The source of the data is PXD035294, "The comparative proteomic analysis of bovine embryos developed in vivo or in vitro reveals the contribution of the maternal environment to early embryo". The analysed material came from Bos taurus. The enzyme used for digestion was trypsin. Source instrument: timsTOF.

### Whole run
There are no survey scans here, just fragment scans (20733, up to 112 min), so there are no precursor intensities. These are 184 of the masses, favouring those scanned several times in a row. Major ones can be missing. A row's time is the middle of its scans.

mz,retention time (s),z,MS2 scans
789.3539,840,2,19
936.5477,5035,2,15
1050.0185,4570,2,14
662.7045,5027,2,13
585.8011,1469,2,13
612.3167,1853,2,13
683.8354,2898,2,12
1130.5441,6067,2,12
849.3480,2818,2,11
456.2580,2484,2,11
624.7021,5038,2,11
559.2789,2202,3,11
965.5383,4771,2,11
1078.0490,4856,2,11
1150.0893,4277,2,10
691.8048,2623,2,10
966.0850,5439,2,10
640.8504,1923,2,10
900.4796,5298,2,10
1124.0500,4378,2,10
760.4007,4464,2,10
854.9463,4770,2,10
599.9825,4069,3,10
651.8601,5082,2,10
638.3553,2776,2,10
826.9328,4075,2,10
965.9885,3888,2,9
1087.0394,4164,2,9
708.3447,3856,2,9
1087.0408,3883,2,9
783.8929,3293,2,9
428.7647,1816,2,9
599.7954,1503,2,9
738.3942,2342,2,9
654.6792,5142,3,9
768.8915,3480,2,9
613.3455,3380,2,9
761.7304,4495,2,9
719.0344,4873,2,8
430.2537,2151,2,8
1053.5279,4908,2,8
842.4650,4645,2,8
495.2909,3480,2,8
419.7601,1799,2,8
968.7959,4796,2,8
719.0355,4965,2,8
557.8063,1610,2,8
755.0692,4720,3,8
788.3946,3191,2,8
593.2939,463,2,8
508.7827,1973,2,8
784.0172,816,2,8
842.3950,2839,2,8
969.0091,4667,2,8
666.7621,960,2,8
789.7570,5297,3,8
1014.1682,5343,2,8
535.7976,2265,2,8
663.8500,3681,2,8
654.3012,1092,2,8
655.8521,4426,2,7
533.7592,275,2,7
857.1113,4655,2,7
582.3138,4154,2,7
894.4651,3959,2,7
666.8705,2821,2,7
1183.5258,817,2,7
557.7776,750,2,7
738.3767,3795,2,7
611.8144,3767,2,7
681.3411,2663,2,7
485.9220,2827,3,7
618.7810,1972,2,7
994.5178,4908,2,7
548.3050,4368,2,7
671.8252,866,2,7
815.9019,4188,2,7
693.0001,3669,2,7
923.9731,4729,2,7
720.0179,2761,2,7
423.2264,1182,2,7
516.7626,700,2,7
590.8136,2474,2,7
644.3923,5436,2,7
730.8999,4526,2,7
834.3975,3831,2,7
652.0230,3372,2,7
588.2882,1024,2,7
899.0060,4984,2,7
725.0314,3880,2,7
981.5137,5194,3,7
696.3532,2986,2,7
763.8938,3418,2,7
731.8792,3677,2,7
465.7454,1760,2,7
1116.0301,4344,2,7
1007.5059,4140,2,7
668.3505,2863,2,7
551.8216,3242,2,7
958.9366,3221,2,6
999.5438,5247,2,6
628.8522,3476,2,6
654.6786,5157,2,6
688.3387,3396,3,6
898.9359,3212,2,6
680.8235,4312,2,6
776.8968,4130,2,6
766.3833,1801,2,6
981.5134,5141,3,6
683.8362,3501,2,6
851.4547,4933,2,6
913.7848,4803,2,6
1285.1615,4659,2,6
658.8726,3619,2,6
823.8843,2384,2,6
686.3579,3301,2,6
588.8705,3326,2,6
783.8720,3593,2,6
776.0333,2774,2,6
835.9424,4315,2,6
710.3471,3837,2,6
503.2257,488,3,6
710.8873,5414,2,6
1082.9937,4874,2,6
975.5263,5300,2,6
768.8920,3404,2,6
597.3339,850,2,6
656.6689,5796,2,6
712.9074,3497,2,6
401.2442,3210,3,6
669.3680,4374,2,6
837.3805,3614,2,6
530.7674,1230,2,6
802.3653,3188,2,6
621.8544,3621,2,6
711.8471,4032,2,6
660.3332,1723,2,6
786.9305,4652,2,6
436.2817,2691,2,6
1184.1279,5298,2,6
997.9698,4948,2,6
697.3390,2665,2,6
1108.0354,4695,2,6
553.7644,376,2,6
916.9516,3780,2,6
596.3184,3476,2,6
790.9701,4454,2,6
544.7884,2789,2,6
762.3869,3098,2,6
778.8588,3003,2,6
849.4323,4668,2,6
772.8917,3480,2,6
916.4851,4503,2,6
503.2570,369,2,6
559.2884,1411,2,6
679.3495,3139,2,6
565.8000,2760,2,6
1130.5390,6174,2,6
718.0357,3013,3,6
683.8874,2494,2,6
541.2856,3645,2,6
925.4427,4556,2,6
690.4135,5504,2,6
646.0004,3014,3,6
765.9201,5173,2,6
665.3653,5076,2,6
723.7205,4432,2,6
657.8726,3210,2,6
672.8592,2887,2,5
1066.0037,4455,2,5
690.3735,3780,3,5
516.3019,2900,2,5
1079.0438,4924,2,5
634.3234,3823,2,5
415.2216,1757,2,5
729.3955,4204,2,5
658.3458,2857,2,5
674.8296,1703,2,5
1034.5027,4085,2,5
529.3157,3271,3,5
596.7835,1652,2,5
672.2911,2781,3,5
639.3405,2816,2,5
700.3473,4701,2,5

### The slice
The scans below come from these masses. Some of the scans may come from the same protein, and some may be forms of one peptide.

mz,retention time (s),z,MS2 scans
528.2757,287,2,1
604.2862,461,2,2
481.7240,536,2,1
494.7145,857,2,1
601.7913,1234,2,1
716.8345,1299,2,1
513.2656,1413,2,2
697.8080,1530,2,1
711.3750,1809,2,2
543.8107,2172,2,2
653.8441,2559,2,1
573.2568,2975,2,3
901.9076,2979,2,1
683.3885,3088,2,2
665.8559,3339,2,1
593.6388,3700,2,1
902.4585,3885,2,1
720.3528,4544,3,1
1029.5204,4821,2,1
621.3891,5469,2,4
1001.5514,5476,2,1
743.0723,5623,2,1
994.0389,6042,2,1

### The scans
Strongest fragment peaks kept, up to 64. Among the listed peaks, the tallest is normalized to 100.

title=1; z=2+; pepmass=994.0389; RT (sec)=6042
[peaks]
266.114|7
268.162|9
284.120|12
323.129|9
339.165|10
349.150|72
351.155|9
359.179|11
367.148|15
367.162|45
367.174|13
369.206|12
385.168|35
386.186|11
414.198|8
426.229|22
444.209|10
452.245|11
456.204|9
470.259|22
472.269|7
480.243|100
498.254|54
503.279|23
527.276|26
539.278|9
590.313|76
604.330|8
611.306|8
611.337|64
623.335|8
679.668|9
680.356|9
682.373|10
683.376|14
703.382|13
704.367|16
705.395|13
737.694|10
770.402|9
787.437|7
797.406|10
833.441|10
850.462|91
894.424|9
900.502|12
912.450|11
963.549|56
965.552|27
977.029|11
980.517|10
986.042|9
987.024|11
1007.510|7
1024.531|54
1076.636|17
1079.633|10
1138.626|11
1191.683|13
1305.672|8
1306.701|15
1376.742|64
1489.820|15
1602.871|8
Assignments: 503.279 = y4, 590.313 = y5 +S, 850.462 = y7 +FL, 963.549 = y8 +I, 1076.636 = y9 +I, 1376.742 = y12 +ADN, 1489.820 = y13 +I, 284.120 = b3 +(pyro)-QAT, 385.168 = b4 +T, 498.254 = b5 +I, 611.337 = b6 +I, 682.373 = b7 +A, 797.406 = b8 +D, 1024.531 = b10 +NI, 833.441 = y7-NH3, 680.356 = y12-NH3^2, 266.114 = b3-H2O, 367.162 = b4-H2O, 480.243 = b5-H2O, 894.424 = b9-NH3, 1007.510 = b10-NH3, 470.259 = a5, 414.198 = int. IADN, 444.209 = int. LSDQ
Putative peptide: (pyro)-QATTIIADNIIFLSDQIK
Confidence: 99%
Other possibilities: none
From: Single-stranded DNA-binding protein, mitochondrial (SSBP1, A0AAA9SBD1)

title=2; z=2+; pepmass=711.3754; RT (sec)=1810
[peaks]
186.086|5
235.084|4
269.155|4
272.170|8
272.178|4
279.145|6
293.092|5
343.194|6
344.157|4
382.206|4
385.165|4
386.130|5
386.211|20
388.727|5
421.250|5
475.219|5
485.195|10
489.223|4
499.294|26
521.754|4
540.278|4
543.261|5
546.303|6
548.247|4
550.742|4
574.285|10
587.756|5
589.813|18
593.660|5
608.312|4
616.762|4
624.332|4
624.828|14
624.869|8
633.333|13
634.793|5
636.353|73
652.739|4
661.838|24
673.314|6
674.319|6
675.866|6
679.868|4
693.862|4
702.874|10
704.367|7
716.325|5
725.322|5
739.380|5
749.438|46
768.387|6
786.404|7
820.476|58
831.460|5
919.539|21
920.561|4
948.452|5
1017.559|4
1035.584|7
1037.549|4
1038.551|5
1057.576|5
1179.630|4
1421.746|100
Assignments: 272.170 = y2 +PR, 386.211 = y3 +N, 499.294 = y4 +I, 636.353 = y5 +H, 749.438 = y6 +L, 820.476 = y7 +A, 919.539 = y8 +V, 546.303 = y10^2 +GD, 589.813 = y11^2 +S, 633.333 = y12^2 +S, 661.838 = y13^2 +G, 673.314 = b8, 786.404 = b9 +L, 624.332 = b13^2, 1017.559 = y9-NH3, 624.828 = y12-NH3^2, 485.195 = b6-H2O, 768.387 = b9-H2O, 702.874 = precursor-NH3^2, 1421.746 = precursor
Putative peptide: VGSSGDVALHINPR
Confidence: 99%
Other possibilities: none
From: Galectin-4 (LGALS4, Q3T0D6)

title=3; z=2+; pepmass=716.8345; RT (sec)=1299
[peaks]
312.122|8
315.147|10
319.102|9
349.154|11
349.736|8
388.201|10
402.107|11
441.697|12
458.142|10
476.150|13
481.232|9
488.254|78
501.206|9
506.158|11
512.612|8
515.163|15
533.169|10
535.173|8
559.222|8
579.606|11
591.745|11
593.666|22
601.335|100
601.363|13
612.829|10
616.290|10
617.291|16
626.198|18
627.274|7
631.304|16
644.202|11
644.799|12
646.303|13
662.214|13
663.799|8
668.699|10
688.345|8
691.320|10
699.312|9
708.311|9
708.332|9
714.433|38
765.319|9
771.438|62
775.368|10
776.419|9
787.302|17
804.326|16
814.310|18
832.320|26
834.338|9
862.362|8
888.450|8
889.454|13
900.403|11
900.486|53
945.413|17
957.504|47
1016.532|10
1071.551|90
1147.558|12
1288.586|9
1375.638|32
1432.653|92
Assignments: 488.254 = y4, 601.335 = y5 +L, 714.433 = y6 +L, 771.438 = y7 +G, 900.486 = y8 +E, 957.504 = y9 +G, 1071.551 = y11 +GG, 616.290 = y12^2 +C(cam), 1288.586 = y13 +G, 644.799 = y13^2, 1375.638 = y14 +S, 476.150 = b6, 533.169 = b7 +G, 662.214 = b8 +E, 832.320 = b10 +GL, 945.413 = b11 +L, 458.142 = b6-H2O, 515.163 = b7-H2O, 644.202 = b8-H2O, 814.310 = b10-H2O, 804.326 = a10, 708.311 = precursor-NH3^2, 1432.653 = precursor
Putative peptide: GSGC(cam)GGGEGLLGQQR
Confidence: 99%
Other possibilities: none
From: Monofunctional C1-tetrahydrofolate synthase, mitochondrial (MTHFD1L, Q0VCR7)

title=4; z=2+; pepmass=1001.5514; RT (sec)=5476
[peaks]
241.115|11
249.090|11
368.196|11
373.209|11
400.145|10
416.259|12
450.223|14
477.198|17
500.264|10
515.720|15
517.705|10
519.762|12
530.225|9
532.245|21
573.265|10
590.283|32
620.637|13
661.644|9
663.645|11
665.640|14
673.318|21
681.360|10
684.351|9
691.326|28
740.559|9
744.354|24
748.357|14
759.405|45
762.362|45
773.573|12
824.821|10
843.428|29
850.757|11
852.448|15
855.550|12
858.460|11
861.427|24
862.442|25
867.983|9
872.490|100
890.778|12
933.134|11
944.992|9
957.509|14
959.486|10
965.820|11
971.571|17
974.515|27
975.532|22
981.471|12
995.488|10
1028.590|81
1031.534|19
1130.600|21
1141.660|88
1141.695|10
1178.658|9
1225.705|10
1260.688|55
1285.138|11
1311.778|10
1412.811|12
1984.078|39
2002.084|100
Assignments: 416.259 = y3 +QLR, 759.405 = y6 +QSQ, 872.490 = y7 +L, 971.571 = y8 +V, 1028.590 = y9 +G, 1141.660 = y10 +L, 1311.778 = y12 +AV, 1412.811 = y13 +T, 944.992 = y17^2, 477.198 = b4, 590.283 = b5 +L, 691.326 = b6 +T, 762.362 = b7 +A, 861.427 = b8 +V, 974.515 = b9 +L, 1031.534 = b10 +G, 1130.600 = b11 +V, 673.318 = b6-H2O, 744.354 = b7-H2O, 843.428 = b8-H2O, 2002.084 = precursor, 249.090 = int. TM(ox)
Putative peptide: LTM(ox)DLTAVLGVLQSQQLR
Confidence: 99%
Other possibilities: none
From: MYB binding protein 1a (MYBBP1A, E1BKX3)

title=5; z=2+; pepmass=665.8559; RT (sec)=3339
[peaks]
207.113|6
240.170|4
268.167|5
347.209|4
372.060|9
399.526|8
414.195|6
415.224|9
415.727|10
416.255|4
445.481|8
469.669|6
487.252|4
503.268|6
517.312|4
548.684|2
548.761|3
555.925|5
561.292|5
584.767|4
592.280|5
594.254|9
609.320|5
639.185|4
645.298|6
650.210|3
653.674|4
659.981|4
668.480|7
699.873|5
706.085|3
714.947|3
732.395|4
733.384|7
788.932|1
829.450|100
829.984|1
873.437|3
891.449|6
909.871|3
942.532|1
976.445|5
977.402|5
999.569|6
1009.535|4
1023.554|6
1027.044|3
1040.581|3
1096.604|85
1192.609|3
Assignments: 416.255 = y3 +QLR, 517.312 = y4 +T, 732.395 = y6 +SQ, 829.450 = y7 +P, 415.224 = y7^2, 942.532 = y8 +L, 999.569 = y9 +G, 1096.604 = y10 +P, 207.113 = a2, 414.195 = int. PSQT, 415.727 = y7^2+i
Putative peptide: SFPGLPSQTQLR
Confidence: 99%
Other possibilities: none
From: NLR family pyrin domain containing 14 (NLRP14, A0A3Q1LRH3)

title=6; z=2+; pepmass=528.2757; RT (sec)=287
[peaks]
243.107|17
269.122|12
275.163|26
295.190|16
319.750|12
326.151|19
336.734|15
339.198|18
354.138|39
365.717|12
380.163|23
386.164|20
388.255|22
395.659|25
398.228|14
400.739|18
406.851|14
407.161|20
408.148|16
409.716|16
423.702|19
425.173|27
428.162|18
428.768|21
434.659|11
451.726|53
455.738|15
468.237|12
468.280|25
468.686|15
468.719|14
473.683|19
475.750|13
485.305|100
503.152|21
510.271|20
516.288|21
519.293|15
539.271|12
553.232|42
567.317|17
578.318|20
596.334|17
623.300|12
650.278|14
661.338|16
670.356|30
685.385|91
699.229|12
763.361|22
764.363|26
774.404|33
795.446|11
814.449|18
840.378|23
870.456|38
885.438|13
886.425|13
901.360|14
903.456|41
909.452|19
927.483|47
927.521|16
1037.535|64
Assignments: 388.255 = y3 +LQK, 485.305 = y4 +P, 685.385 = y6 +AE, 870.456 = y8 +GQ, 927.483 = y9 +G, 243.107 = b3 +QGG, 909.452 = b9, 468.280 = y4-NH3, 596.334 = y5-H2O, 455.738 = y9-NH3^2, 354.138 = b4-NH3, 425.173 = b5-NH3, 553.232 = b6-H2O, 650.278 = b7-H2O, 763.361 = b8-H2O, 764.363 = b8-NH3, 339.198 = int. PLQ, 386.164 = int. GQAE
Putative peptide: QGGQAEPLQK
Confidence: 99%
Other possibilities: none
From: Ras GTPase-activating-like protein IQGAP1 (IQGAP1, A0A3Q1MIB0)

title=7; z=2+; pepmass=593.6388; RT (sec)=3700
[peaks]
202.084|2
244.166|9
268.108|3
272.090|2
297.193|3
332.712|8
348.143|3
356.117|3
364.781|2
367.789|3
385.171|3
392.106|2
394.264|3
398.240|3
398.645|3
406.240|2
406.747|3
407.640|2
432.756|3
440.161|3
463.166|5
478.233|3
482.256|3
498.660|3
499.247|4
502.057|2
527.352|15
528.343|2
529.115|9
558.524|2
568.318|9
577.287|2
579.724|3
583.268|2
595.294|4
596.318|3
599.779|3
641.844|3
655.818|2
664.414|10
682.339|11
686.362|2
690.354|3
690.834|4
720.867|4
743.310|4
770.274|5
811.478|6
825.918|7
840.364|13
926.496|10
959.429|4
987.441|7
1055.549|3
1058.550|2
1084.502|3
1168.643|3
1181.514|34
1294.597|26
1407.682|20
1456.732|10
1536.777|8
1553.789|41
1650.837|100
Assignments: no assignments
Putative peptide: unassigned

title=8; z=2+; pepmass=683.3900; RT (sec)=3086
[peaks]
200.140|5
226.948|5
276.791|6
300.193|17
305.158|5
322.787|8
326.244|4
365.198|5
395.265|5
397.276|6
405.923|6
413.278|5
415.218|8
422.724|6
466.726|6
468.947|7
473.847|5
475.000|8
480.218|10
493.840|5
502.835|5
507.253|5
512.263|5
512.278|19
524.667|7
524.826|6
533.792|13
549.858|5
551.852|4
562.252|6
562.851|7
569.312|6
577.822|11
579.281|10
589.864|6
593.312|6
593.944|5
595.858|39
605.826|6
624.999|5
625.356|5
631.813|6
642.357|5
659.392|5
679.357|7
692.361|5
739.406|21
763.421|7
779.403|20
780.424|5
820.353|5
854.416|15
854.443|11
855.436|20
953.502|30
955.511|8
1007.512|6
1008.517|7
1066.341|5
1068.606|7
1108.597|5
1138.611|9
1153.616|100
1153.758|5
Assignments: 512.278 = y4, 625.356 = y5 +L, 739.406 = y6 +N, 854.443 = y7 +D, 953.502 = y8 +V, 533.792 = y9^2 +I, 1153.616 = y10 +S, 300.193 = b3 +LVS, 413.278 = b4 +I, 395.265 = b4-H2O, 415.218 = int. SIVD, 480.218 = int. DNLH
Putative peptide: LVSIVDNLHVEK
Confidence: 99%
Other possibilities: none
From: MYB binding protein 1a (MYBBP1A, E1BKX3)

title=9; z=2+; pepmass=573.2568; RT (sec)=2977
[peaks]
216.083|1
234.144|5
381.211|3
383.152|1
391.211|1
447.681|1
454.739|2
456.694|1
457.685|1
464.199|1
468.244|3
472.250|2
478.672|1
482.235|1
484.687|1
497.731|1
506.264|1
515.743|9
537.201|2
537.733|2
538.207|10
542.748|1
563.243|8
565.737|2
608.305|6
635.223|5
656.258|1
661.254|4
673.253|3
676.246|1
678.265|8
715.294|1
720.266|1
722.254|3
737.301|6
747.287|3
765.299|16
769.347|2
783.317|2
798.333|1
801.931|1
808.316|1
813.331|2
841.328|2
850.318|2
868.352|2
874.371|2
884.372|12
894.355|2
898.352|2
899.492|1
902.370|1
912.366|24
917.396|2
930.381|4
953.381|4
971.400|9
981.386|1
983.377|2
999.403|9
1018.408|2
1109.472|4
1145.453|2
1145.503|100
Assignments: 234.144 = y2 +SK, 468.244 = y4 +YA, 678.265 = b5, 841.328 = b6 +Y, 912.366 = b7 +A, 999.403 = b8 +S, 894.355 = b7-H2O, 447.681 = b7-H2O^2, 981.386 = b8-H2O, 813.331 = a6, 884.372 = a7, 971.400 = a8, 1145.503 = precursor
Putative peptide: KC(cam)C(cam)TQYASK
Confidence: 90%
Other possibilities: none
From: Sperm microtubule inner protein 11 (TEX49, A0AAA9RV05)

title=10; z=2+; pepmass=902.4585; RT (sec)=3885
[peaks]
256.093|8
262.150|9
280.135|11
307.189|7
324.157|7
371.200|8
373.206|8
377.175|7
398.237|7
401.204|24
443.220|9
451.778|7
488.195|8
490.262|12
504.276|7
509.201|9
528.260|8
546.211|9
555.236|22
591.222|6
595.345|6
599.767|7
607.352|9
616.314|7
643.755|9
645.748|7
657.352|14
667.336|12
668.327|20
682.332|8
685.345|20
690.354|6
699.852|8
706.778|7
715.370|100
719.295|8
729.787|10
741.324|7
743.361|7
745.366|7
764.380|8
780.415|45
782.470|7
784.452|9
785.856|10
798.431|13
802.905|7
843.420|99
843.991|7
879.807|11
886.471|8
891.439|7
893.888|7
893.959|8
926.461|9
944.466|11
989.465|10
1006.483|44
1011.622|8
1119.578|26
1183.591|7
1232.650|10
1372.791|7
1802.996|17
Assignments: 262.150 = y2 +SR, 377.175 = y3 +D, 490.262 = y4 +L, 715.370 = y6 +PQ, 843.420 = y7 +Q, 1006.483 = y8 +Y, 1119.578 = y9 +L, 1232.650 = y10 +L, 401.204 = b4, 685.345 = b7 +GNL, 798.431 = b8 +L, 989.465 = y8-NH3, 555.236 = b6-NH3, 667.336 = b7-H2O, 668.327 = b7-NH3, 780.415 = b8-H2O, 944.466 = b9-NH3, 373.206 = a4, 657.352 = a7, 893.959 = precursor-NH3^2, 398.237 = int. GNLL, 504.276 = int. NLLY
Putative peptide: SLAEGNLLYQPQLDSR
Confidence: 99%
Other possibilities: none
From: VPS37B subunit of ESCRT-I (VPS37B, A0A3Q1NLW9)

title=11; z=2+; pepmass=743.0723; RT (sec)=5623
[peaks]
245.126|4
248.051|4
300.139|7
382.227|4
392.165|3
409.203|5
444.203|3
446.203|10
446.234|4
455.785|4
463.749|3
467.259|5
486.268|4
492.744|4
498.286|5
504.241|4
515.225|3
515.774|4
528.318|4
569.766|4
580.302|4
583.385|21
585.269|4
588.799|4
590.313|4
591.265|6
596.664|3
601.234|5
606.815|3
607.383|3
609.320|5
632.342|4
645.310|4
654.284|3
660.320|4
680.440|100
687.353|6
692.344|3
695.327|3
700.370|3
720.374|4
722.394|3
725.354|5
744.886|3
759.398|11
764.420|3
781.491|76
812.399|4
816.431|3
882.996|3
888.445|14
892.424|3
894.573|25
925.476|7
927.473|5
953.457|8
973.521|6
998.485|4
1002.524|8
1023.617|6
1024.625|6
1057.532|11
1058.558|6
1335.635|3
Assignments: no assignments
Putative peptide: no confident match
Some peaks fit a peptide that may have been co-isolated: MSVQPTVSLGGFEITPPVVLR [z=3] - 446.203 = b4, 680.440 = y6, 781.491 = y7, 894.573 = y8, 1023.617 = y9, 1057.532 = b11

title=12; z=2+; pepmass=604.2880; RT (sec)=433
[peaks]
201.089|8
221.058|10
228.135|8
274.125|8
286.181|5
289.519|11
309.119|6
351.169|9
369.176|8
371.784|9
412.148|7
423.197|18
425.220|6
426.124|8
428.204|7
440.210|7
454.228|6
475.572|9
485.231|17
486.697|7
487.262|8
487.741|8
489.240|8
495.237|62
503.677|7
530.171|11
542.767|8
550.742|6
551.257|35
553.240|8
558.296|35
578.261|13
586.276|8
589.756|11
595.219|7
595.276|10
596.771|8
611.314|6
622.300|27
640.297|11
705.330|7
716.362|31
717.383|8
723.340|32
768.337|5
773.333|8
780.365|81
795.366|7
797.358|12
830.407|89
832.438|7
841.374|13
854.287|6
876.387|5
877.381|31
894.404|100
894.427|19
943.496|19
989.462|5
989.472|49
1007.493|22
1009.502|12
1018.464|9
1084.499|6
Assignments: 423.197 = y3 +TM(ox)R, 551.257 = y4 +Q, 622.300 = y5 +A, 723.340 = y6 +T, 780.365 = y7 +G, 894.404 = y8 +N, 1007.493 = y9 +I, 201.089 = b2 +AE, 428.204 = b4 +IN, 485.231 = b5 +G, 586.276 = b6 +T, 487.262 = y4-CH4SO, 558.296 = y5-CH4SO, 705.330 = y6-H2O, 716.362 = y7-CH4SO, 830.407 = y8-CH4SO, 876.387 = y8-H2O, 877.381 = y8-NH3, 989.472 = y9-H2O, 495.237 = y9-H2O^2, 640.297 = b7-NH3, 768.337 = b8-NH3, 286.181 = a3, 595.276 = precursor-H2O^2, 228.135 = int. IN
Putative peptide: AEINGTAQTM(ox)R
Confidence: 99%
Other possibilities: none
From: NLR family pyrin domain containing 14 (NLRP14, A0A3Q1LRH3)

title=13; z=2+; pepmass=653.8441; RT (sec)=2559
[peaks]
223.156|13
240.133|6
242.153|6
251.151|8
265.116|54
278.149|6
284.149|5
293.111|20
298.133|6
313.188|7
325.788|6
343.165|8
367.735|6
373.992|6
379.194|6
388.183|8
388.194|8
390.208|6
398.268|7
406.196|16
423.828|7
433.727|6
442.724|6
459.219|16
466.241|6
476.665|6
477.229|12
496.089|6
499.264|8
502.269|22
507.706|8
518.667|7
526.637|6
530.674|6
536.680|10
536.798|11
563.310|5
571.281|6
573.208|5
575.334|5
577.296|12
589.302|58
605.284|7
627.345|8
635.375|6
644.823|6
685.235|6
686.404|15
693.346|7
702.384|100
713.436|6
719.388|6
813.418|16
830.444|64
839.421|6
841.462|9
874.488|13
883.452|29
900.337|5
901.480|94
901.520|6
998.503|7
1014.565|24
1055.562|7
Assignments: 502.269 = y4, 589.302 = y5 +S, 702.384 = y6 +L, 830.444 = y7 +Q, 901.480 = y8 +A, 1014.565 = y9 +L, 293.111 = b2 +EY, 406.196 = b3 +L, 477.229 = b4 +A, 605.284 = b5 +Q, 813.418 = y7-NH3, 442.724 = y8-NH3^2, 388.183 = b3-H2O, 459.219 = b4-H2O, 265.116 = a2, 577.296 = a5, 313.188 = int. LAQ
Putative peptide: EYLAQLSNNVR
Confidence: 99%
Other possibilities: none
From: Divergent protein kinase domain 2A (DIPK2A, E1BNC4)

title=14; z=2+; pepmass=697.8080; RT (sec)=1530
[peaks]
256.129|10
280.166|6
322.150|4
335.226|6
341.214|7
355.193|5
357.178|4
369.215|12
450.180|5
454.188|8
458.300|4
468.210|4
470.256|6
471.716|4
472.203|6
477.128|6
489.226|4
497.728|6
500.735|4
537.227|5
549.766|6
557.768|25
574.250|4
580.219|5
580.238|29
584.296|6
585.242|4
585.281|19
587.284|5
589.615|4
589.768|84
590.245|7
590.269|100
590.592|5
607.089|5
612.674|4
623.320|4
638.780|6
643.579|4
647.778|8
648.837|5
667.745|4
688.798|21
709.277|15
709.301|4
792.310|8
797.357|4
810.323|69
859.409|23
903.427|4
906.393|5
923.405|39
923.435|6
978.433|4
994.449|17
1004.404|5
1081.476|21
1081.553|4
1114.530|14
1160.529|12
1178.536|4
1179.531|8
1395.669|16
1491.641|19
Assignments: 322.150 = y2 +M(ox)R, 580.238 = y4 +EE, 709.277 = y5 +E, 810.323 = y6 +T, 923.405 = y7 +L, 994.449 = y8 +A, 497.728 = y8^2, 1081.476 = y9 +S, 1178.536 = y10 +P, 589.768 = y10^2, 472.203 = b5, 585.281 = b6 +L, 792.310 = y6-H2O, 859.409 = y7-CH4SO, 906.393 = y7-NH3, 1114.530 = y10-CH4SO, 1160.529 = y10-H2O, 557.768 = y10-CH4SO^2, 638.780 = y11-NH3^2, 454.188 = b5-H2O, 797.357 = b8-H2O, 688.798 = precursor-H2O^2, 256.129 = int. PSA, 470.256 = int. PSALT, 590.269 = y10^2+i
Putative peptide: TDPSALTEEEM(ox)R
Confidence: 99%
Other possibilities: none
From: Monofunctional C1-tetrahydrofolate synthase, mitochondrial (MTHFD1L, Q0VCR7)

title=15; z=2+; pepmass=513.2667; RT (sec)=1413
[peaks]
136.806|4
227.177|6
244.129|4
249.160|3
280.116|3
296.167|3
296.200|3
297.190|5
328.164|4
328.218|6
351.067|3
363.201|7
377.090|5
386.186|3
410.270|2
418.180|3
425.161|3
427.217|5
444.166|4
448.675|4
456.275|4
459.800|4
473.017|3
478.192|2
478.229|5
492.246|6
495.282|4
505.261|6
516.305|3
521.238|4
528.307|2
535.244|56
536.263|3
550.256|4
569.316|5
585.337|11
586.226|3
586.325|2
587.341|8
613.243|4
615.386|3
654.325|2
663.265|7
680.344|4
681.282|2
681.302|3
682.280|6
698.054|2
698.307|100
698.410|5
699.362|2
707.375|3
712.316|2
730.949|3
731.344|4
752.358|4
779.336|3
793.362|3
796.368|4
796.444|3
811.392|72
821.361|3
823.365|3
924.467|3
Assignments: 363.201 = y3 +TSR, 478.229 = y4 +D, 535.244 = y5 +G, 698.307 = y6 +Y, 811.392 = y7 +I, 924.467 = y8 +L, 328.218 = b3 +TLI, 681.282 = y6-NH3
Putative peptide: TLIYGDTSR
Confidence: 99%
Other possibilities: none
From: IGL@ protein (IGL@, Q3T101)

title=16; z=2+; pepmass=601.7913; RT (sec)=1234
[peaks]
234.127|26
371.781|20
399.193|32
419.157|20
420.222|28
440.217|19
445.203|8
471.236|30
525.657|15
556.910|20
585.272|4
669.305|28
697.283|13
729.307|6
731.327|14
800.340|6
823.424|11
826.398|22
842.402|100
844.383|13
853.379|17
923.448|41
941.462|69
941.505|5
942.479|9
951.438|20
Assignments: 399.193 = y3 +DHK, 729.307 = y6 +DNT, 842.402 = y7 +L, 941.462 = y8 +V, 471.236 = y8^2, 923.448 = y8-H2O, 234.127 = a2
Putative peptide: NFVLDNTDHK
Confidence: 90%
Other possibilities: none
From: Cap-specific mRNA (nucleoside-2'-O-)-methyltransferase 1 (CMTR1, A2VE39)

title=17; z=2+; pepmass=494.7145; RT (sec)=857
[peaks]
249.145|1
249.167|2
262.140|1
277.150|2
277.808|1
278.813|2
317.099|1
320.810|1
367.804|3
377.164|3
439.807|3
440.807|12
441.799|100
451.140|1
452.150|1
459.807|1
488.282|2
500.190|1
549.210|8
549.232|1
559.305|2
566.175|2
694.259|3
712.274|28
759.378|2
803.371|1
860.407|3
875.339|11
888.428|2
Assignments: 262.140 = y2 +DK, 377.164 = y3 +D, 549.210 = y5 +GD, 712.274 = y6 +Y, 875.339 = y7 +Y, 277.150 = b2 +LY, 694.259 = y6-H2O, 451.140 = int. YGDD
Putative peptide: LYYGDDDK
Confidence: 99%
Other possibilities: none
From: Complement component 8, alpha polypeptide (C8A, Q2KIH5)

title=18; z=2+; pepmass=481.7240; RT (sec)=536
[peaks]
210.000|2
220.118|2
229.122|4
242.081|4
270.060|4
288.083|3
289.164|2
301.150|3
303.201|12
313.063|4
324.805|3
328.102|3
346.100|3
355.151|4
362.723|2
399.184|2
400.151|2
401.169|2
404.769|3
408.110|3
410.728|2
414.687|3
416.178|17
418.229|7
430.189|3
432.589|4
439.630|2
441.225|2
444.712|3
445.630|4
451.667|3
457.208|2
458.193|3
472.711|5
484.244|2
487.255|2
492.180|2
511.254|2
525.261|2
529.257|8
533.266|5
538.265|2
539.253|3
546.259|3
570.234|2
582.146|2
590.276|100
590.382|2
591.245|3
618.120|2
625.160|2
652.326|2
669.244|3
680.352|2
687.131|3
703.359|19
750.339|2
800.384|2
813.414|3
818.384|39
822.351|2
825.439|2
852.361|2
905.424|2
Assignments: 303.201 = y3 +GVK, 418.229 = y4 +D, 590.276 = y6 +GD, 703.359 = y7 +I, 818.384 = y8 +D, 905.424 = y9 +S, 430.189 = b5, 800.384 = y8-H2O, 242.081 = b3-H2O, 472.711 = precursor-H2O^2, 288.083 = int. GDD
Putative peptide: GSDIGDDGVK
Confidence: 99%
Other possibilities: none
From: NLR family pyrin domain containing 14 (NLRP14, A0A3Q1LRH3)

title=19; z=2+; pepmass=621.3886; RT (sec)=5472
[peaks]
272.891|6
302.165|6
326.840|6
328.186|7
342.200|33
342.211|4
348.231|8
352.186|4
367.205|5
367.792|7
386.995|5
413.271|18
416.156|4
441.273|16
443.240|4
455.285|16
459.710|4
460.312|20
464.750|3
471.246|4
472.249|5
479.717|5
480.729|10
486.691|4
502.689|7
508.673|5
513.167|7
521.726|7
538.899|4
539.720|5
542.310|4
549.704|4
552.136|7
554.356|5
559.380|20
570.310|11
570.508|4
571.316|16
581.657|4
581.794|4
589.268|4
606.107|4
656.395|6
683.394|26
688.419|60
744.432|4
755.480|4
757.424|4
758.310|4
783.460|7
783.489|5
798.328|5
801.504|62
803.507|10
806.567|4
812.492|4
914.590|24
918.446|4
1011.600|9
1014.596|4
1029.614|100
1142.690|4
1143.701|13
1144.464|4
Assignments: 460.312 = y4, 559.380 = y5 +V, 688.419 = y6 +E, 801.504 = y7 +I, 914.590 = y8 +L, 1029.614 = y9 +D, 1142.690 = y10 +L, 328.186 = b3 +VLD, 441.273 = b4 +L, 554.356 = b5 +I, 683.394 = b6 +E, 783.489 = y7-H2O, 1011.600 = y9-H2O, 413.271 = a4, 342.200 = int. LDL, 455.285 = int. LDLI, 471.246 = int. DLIE
Putative peptide: VLDLIEVLVTK
Confidence: 99%
Other possibilities: none
From: MYB binding protein 1a (MYBBP1A, E1BKX3)

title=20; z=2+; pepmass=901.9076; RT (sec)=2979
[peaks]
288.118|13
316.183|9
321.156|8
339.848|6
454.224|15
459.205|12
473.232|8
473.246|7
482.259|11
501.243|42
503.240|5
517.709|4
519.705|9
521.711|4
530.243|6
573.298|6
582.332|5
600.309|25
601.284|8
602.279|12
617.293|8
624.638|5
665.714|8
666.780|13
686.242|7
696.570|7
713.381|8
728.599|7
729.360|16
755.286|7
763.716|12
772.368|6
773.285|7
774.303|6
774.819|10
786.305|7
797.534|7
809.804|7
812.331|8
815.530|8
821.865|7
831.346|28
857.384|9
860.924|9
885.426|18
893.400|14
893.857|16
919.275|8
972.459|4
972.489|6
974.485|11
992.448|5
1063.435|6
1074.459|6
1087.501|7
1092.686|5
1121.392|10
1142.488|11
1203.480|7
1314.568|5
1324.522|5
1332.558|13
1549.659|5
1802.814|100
Assignments: 501.243 = y3 +YYR, 600.309 = y4 +V, 729.360 = y5 +E, 972.489 = y8 +SGV, 1087.501 = y9 +D, 601.284 = b6, 831.346 = b8 +DD, 1074.459 = b11 +SGV, 1203.480 = b12 +E, 321.156 = y2-NH3, 1314.568 = y11-NH3, 821.865 = y14-H2O^2, 857.384 = y15-H2O^2, 454.224 = b5-H2O, 893.400 = precursor-NH3^2, 1802.814 = precursor
Putative peptide: AALSEEDDSGVEVYYR
Confidence: 90%
Other possibilities: none
From: Protein RRP5 homolog (PDCD11, G5E5C4)

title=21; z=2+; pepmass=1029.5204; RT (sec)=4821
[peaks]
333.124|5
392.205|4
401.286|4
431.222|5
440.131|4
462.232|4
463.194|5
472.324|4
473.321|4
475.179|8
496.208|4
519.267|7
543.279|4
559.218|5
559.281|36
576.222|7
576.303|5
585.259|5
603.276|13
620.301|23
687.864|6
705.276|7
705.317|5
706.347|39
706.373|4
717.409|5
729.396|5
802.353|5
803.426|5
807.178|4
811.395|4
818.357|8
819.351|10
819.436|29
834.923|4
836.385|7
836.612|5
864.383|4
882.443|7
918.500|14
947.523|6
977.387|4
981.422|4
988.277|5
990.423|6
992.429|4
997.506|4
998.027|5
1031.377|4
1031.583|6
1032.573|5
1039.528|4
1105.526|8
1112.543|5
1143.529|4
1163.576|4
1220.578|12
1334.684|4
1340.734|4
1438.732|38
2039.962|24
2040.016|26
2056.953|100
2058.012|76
Assignments: 559.281 = y5, 706.347 = y6 +F, 819.436 = y7 +I, 918.500 = y8 +V, 1031.583 = y9 +L, 1438.732 = y12 +PM(ox)Y, 462.232 = b4, 620.301 = b6 +GT, 864.383 = b8 +PM(ox), 882.443 = y16-H2O^2, 603.276 = b6-NH3, 1334.684 = b12-H2O, 2058.012 = precursor
Putative peptide: YINAGTPM(ox)YLVIFPEGTR
Confidence: 90%
Other possibilities: none
From: 1-acylglycerol-3-phosphate O-acyltransferase 5 (AGPAT5, A0A3S5ZPU2)
Another precursor seems to contribute: STNGDTFLGGEDFDQALLR [z=2] - 401.286 = y3, 472.324 = y4, 475.179 = b5, 576.222 = b6, 1220.578 = y11

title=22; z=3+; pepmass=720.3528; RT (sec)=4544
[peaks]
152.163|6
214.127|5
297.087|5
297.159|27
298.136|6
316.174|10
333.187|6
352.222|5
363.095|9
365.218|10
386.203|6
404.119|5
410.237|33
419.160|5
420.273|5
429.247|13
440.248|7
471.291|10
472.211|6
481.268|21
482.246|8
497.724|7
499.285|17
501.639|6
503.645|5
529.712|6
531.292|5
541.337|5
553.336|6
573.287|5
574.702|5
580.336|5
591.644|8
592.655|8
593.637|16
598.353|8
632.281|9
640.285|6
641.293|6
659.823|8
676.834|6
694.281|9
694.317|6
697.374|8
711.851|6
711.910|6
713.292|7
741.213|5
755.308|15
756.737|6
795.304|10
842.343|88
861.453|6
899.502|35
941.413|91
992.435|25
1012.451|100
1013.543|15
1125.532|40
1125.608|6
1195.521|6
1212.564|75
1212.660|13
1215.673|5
Assignments: no assignments
Putative peptide: no reliable match

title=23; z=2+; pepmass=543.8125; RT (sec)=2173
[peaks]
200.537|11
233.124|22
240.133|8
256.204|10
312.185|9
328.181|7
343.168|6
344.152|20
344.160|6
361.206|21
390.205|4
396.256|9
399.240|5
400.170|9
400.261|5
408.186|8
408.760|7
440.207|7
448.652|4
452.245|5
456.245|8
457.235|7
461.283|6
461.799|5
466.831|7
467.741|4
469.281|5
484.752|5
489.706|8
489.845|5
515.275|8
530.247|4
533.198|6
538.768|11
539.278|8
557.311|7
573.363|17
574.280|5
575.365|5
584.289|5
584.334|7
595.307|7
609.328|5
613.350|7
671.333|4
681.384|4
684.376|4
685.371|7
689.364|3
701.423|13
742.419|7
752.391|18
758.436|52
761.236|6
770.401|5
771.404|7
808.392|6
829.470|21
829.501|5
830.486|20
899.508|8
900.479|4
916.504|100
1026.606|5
Assignments: 361.206 = y3 +DVK, 573.363 = y5 +LV, 701.423 = y6 +Q, 758.436 = y7 +G, 829.470 = y8 +A, 916.504 = y9 +S, 240.133 = b3-H2O, 609.328 = b7-H2O, 344.152 = int. SAGQ, 456.245 = int. QLVD
Putative peptide: AVSAGQLVDVK
Confidence: 99%
Other possibilities: none
From: Protein RRP5 homolog (PDCD11, G5E5C4)

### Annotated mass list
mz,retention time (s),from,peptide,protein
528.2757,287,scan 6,QGGQAEPLQK,IQGAP1
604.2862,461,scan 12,AEINGTAQTM(ox)R,NLRP14
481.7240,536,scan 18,GSDIGDDGVK,NLRP14
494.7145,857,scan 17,LYYGDDDK,C8A
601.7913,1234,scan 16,NFVLDNTDHK,CMTR1
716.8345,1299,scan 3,GSGC(cam)GGGEGLLGQQR,MTHFD1L
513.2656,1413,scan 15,TLIYGDTSR,IGL@
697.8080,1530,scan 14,TDPSALTEEEM(ox)R,MTHFD1L
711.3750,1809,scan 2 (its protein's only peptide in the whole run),VGSSGDVALHINPR,LGALS4 (rests on one peptide)
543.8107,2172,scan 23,AVSAGQLVDVK,PDCD11
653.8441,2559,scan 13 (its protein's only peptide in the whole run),EYLAQLSNNVR,DIPK2A (rests on one peptide)
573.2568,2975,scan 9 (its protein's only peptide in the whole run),KC(cam)C(cam)TQYASK,TEX49 (rests on one peptide)
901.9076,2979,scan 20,AALSEEDDSGVEVYYR,PDCD11
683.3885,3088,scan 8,LVSIVDNLHVEK,MYBBP1A
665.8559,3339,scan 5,SFPGLPSQTQLR,NLRP14
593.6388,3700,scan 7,unassigned,-
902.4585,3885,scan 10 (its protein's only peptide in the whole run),SLAEGNLLYQPQLDSR,VPS37B (rests on one peptide)
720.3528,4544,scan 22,unassigned,-
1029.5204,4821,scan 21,YINAGTPM(ox)YLVIFPEGTR,AGPAT5
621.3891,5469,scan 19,VLDLIEVLVTK,MYBBP1A
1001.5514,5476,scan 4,LTM(ox)DLTAVLGVLQSQQLR,MYBBP1A
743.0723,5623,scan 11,unassigned,-
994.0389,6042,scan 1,(pyro)-QATTIIADNIIFLSDQIK,SSBP1

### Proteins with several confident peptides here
- Scans 3 and 14: 2 peptides of Monofunctional C1-tetrahydrofolate synthase, mitochondrial (MTHFD1L, Q0VCR7). These scans cover residues 35-49 and 545-556 of its 975 residues.
- Scans 4, 8 and 19: 3 peptides of MYB binding protein 1a (MYBBP1A, E1BKX3). These scans cover residues 460-471, 838-848 and 1114-1131 of its 1353 residues.
- Scans 5, 12 and 18: 3 peptides of NLR family pyrin domain containing 14 (NLRP14, A0A3Q1LRH3). These scans cover residues 94-104, 415-426 and 741-750 of its 1096 residues.
- Scans 20 and 23: 2 peptides of Protein RRP5 homolog (PDCD11, G5E5C4). These scans cover residues 630-640 and 1493-1508 of its 1874 residues.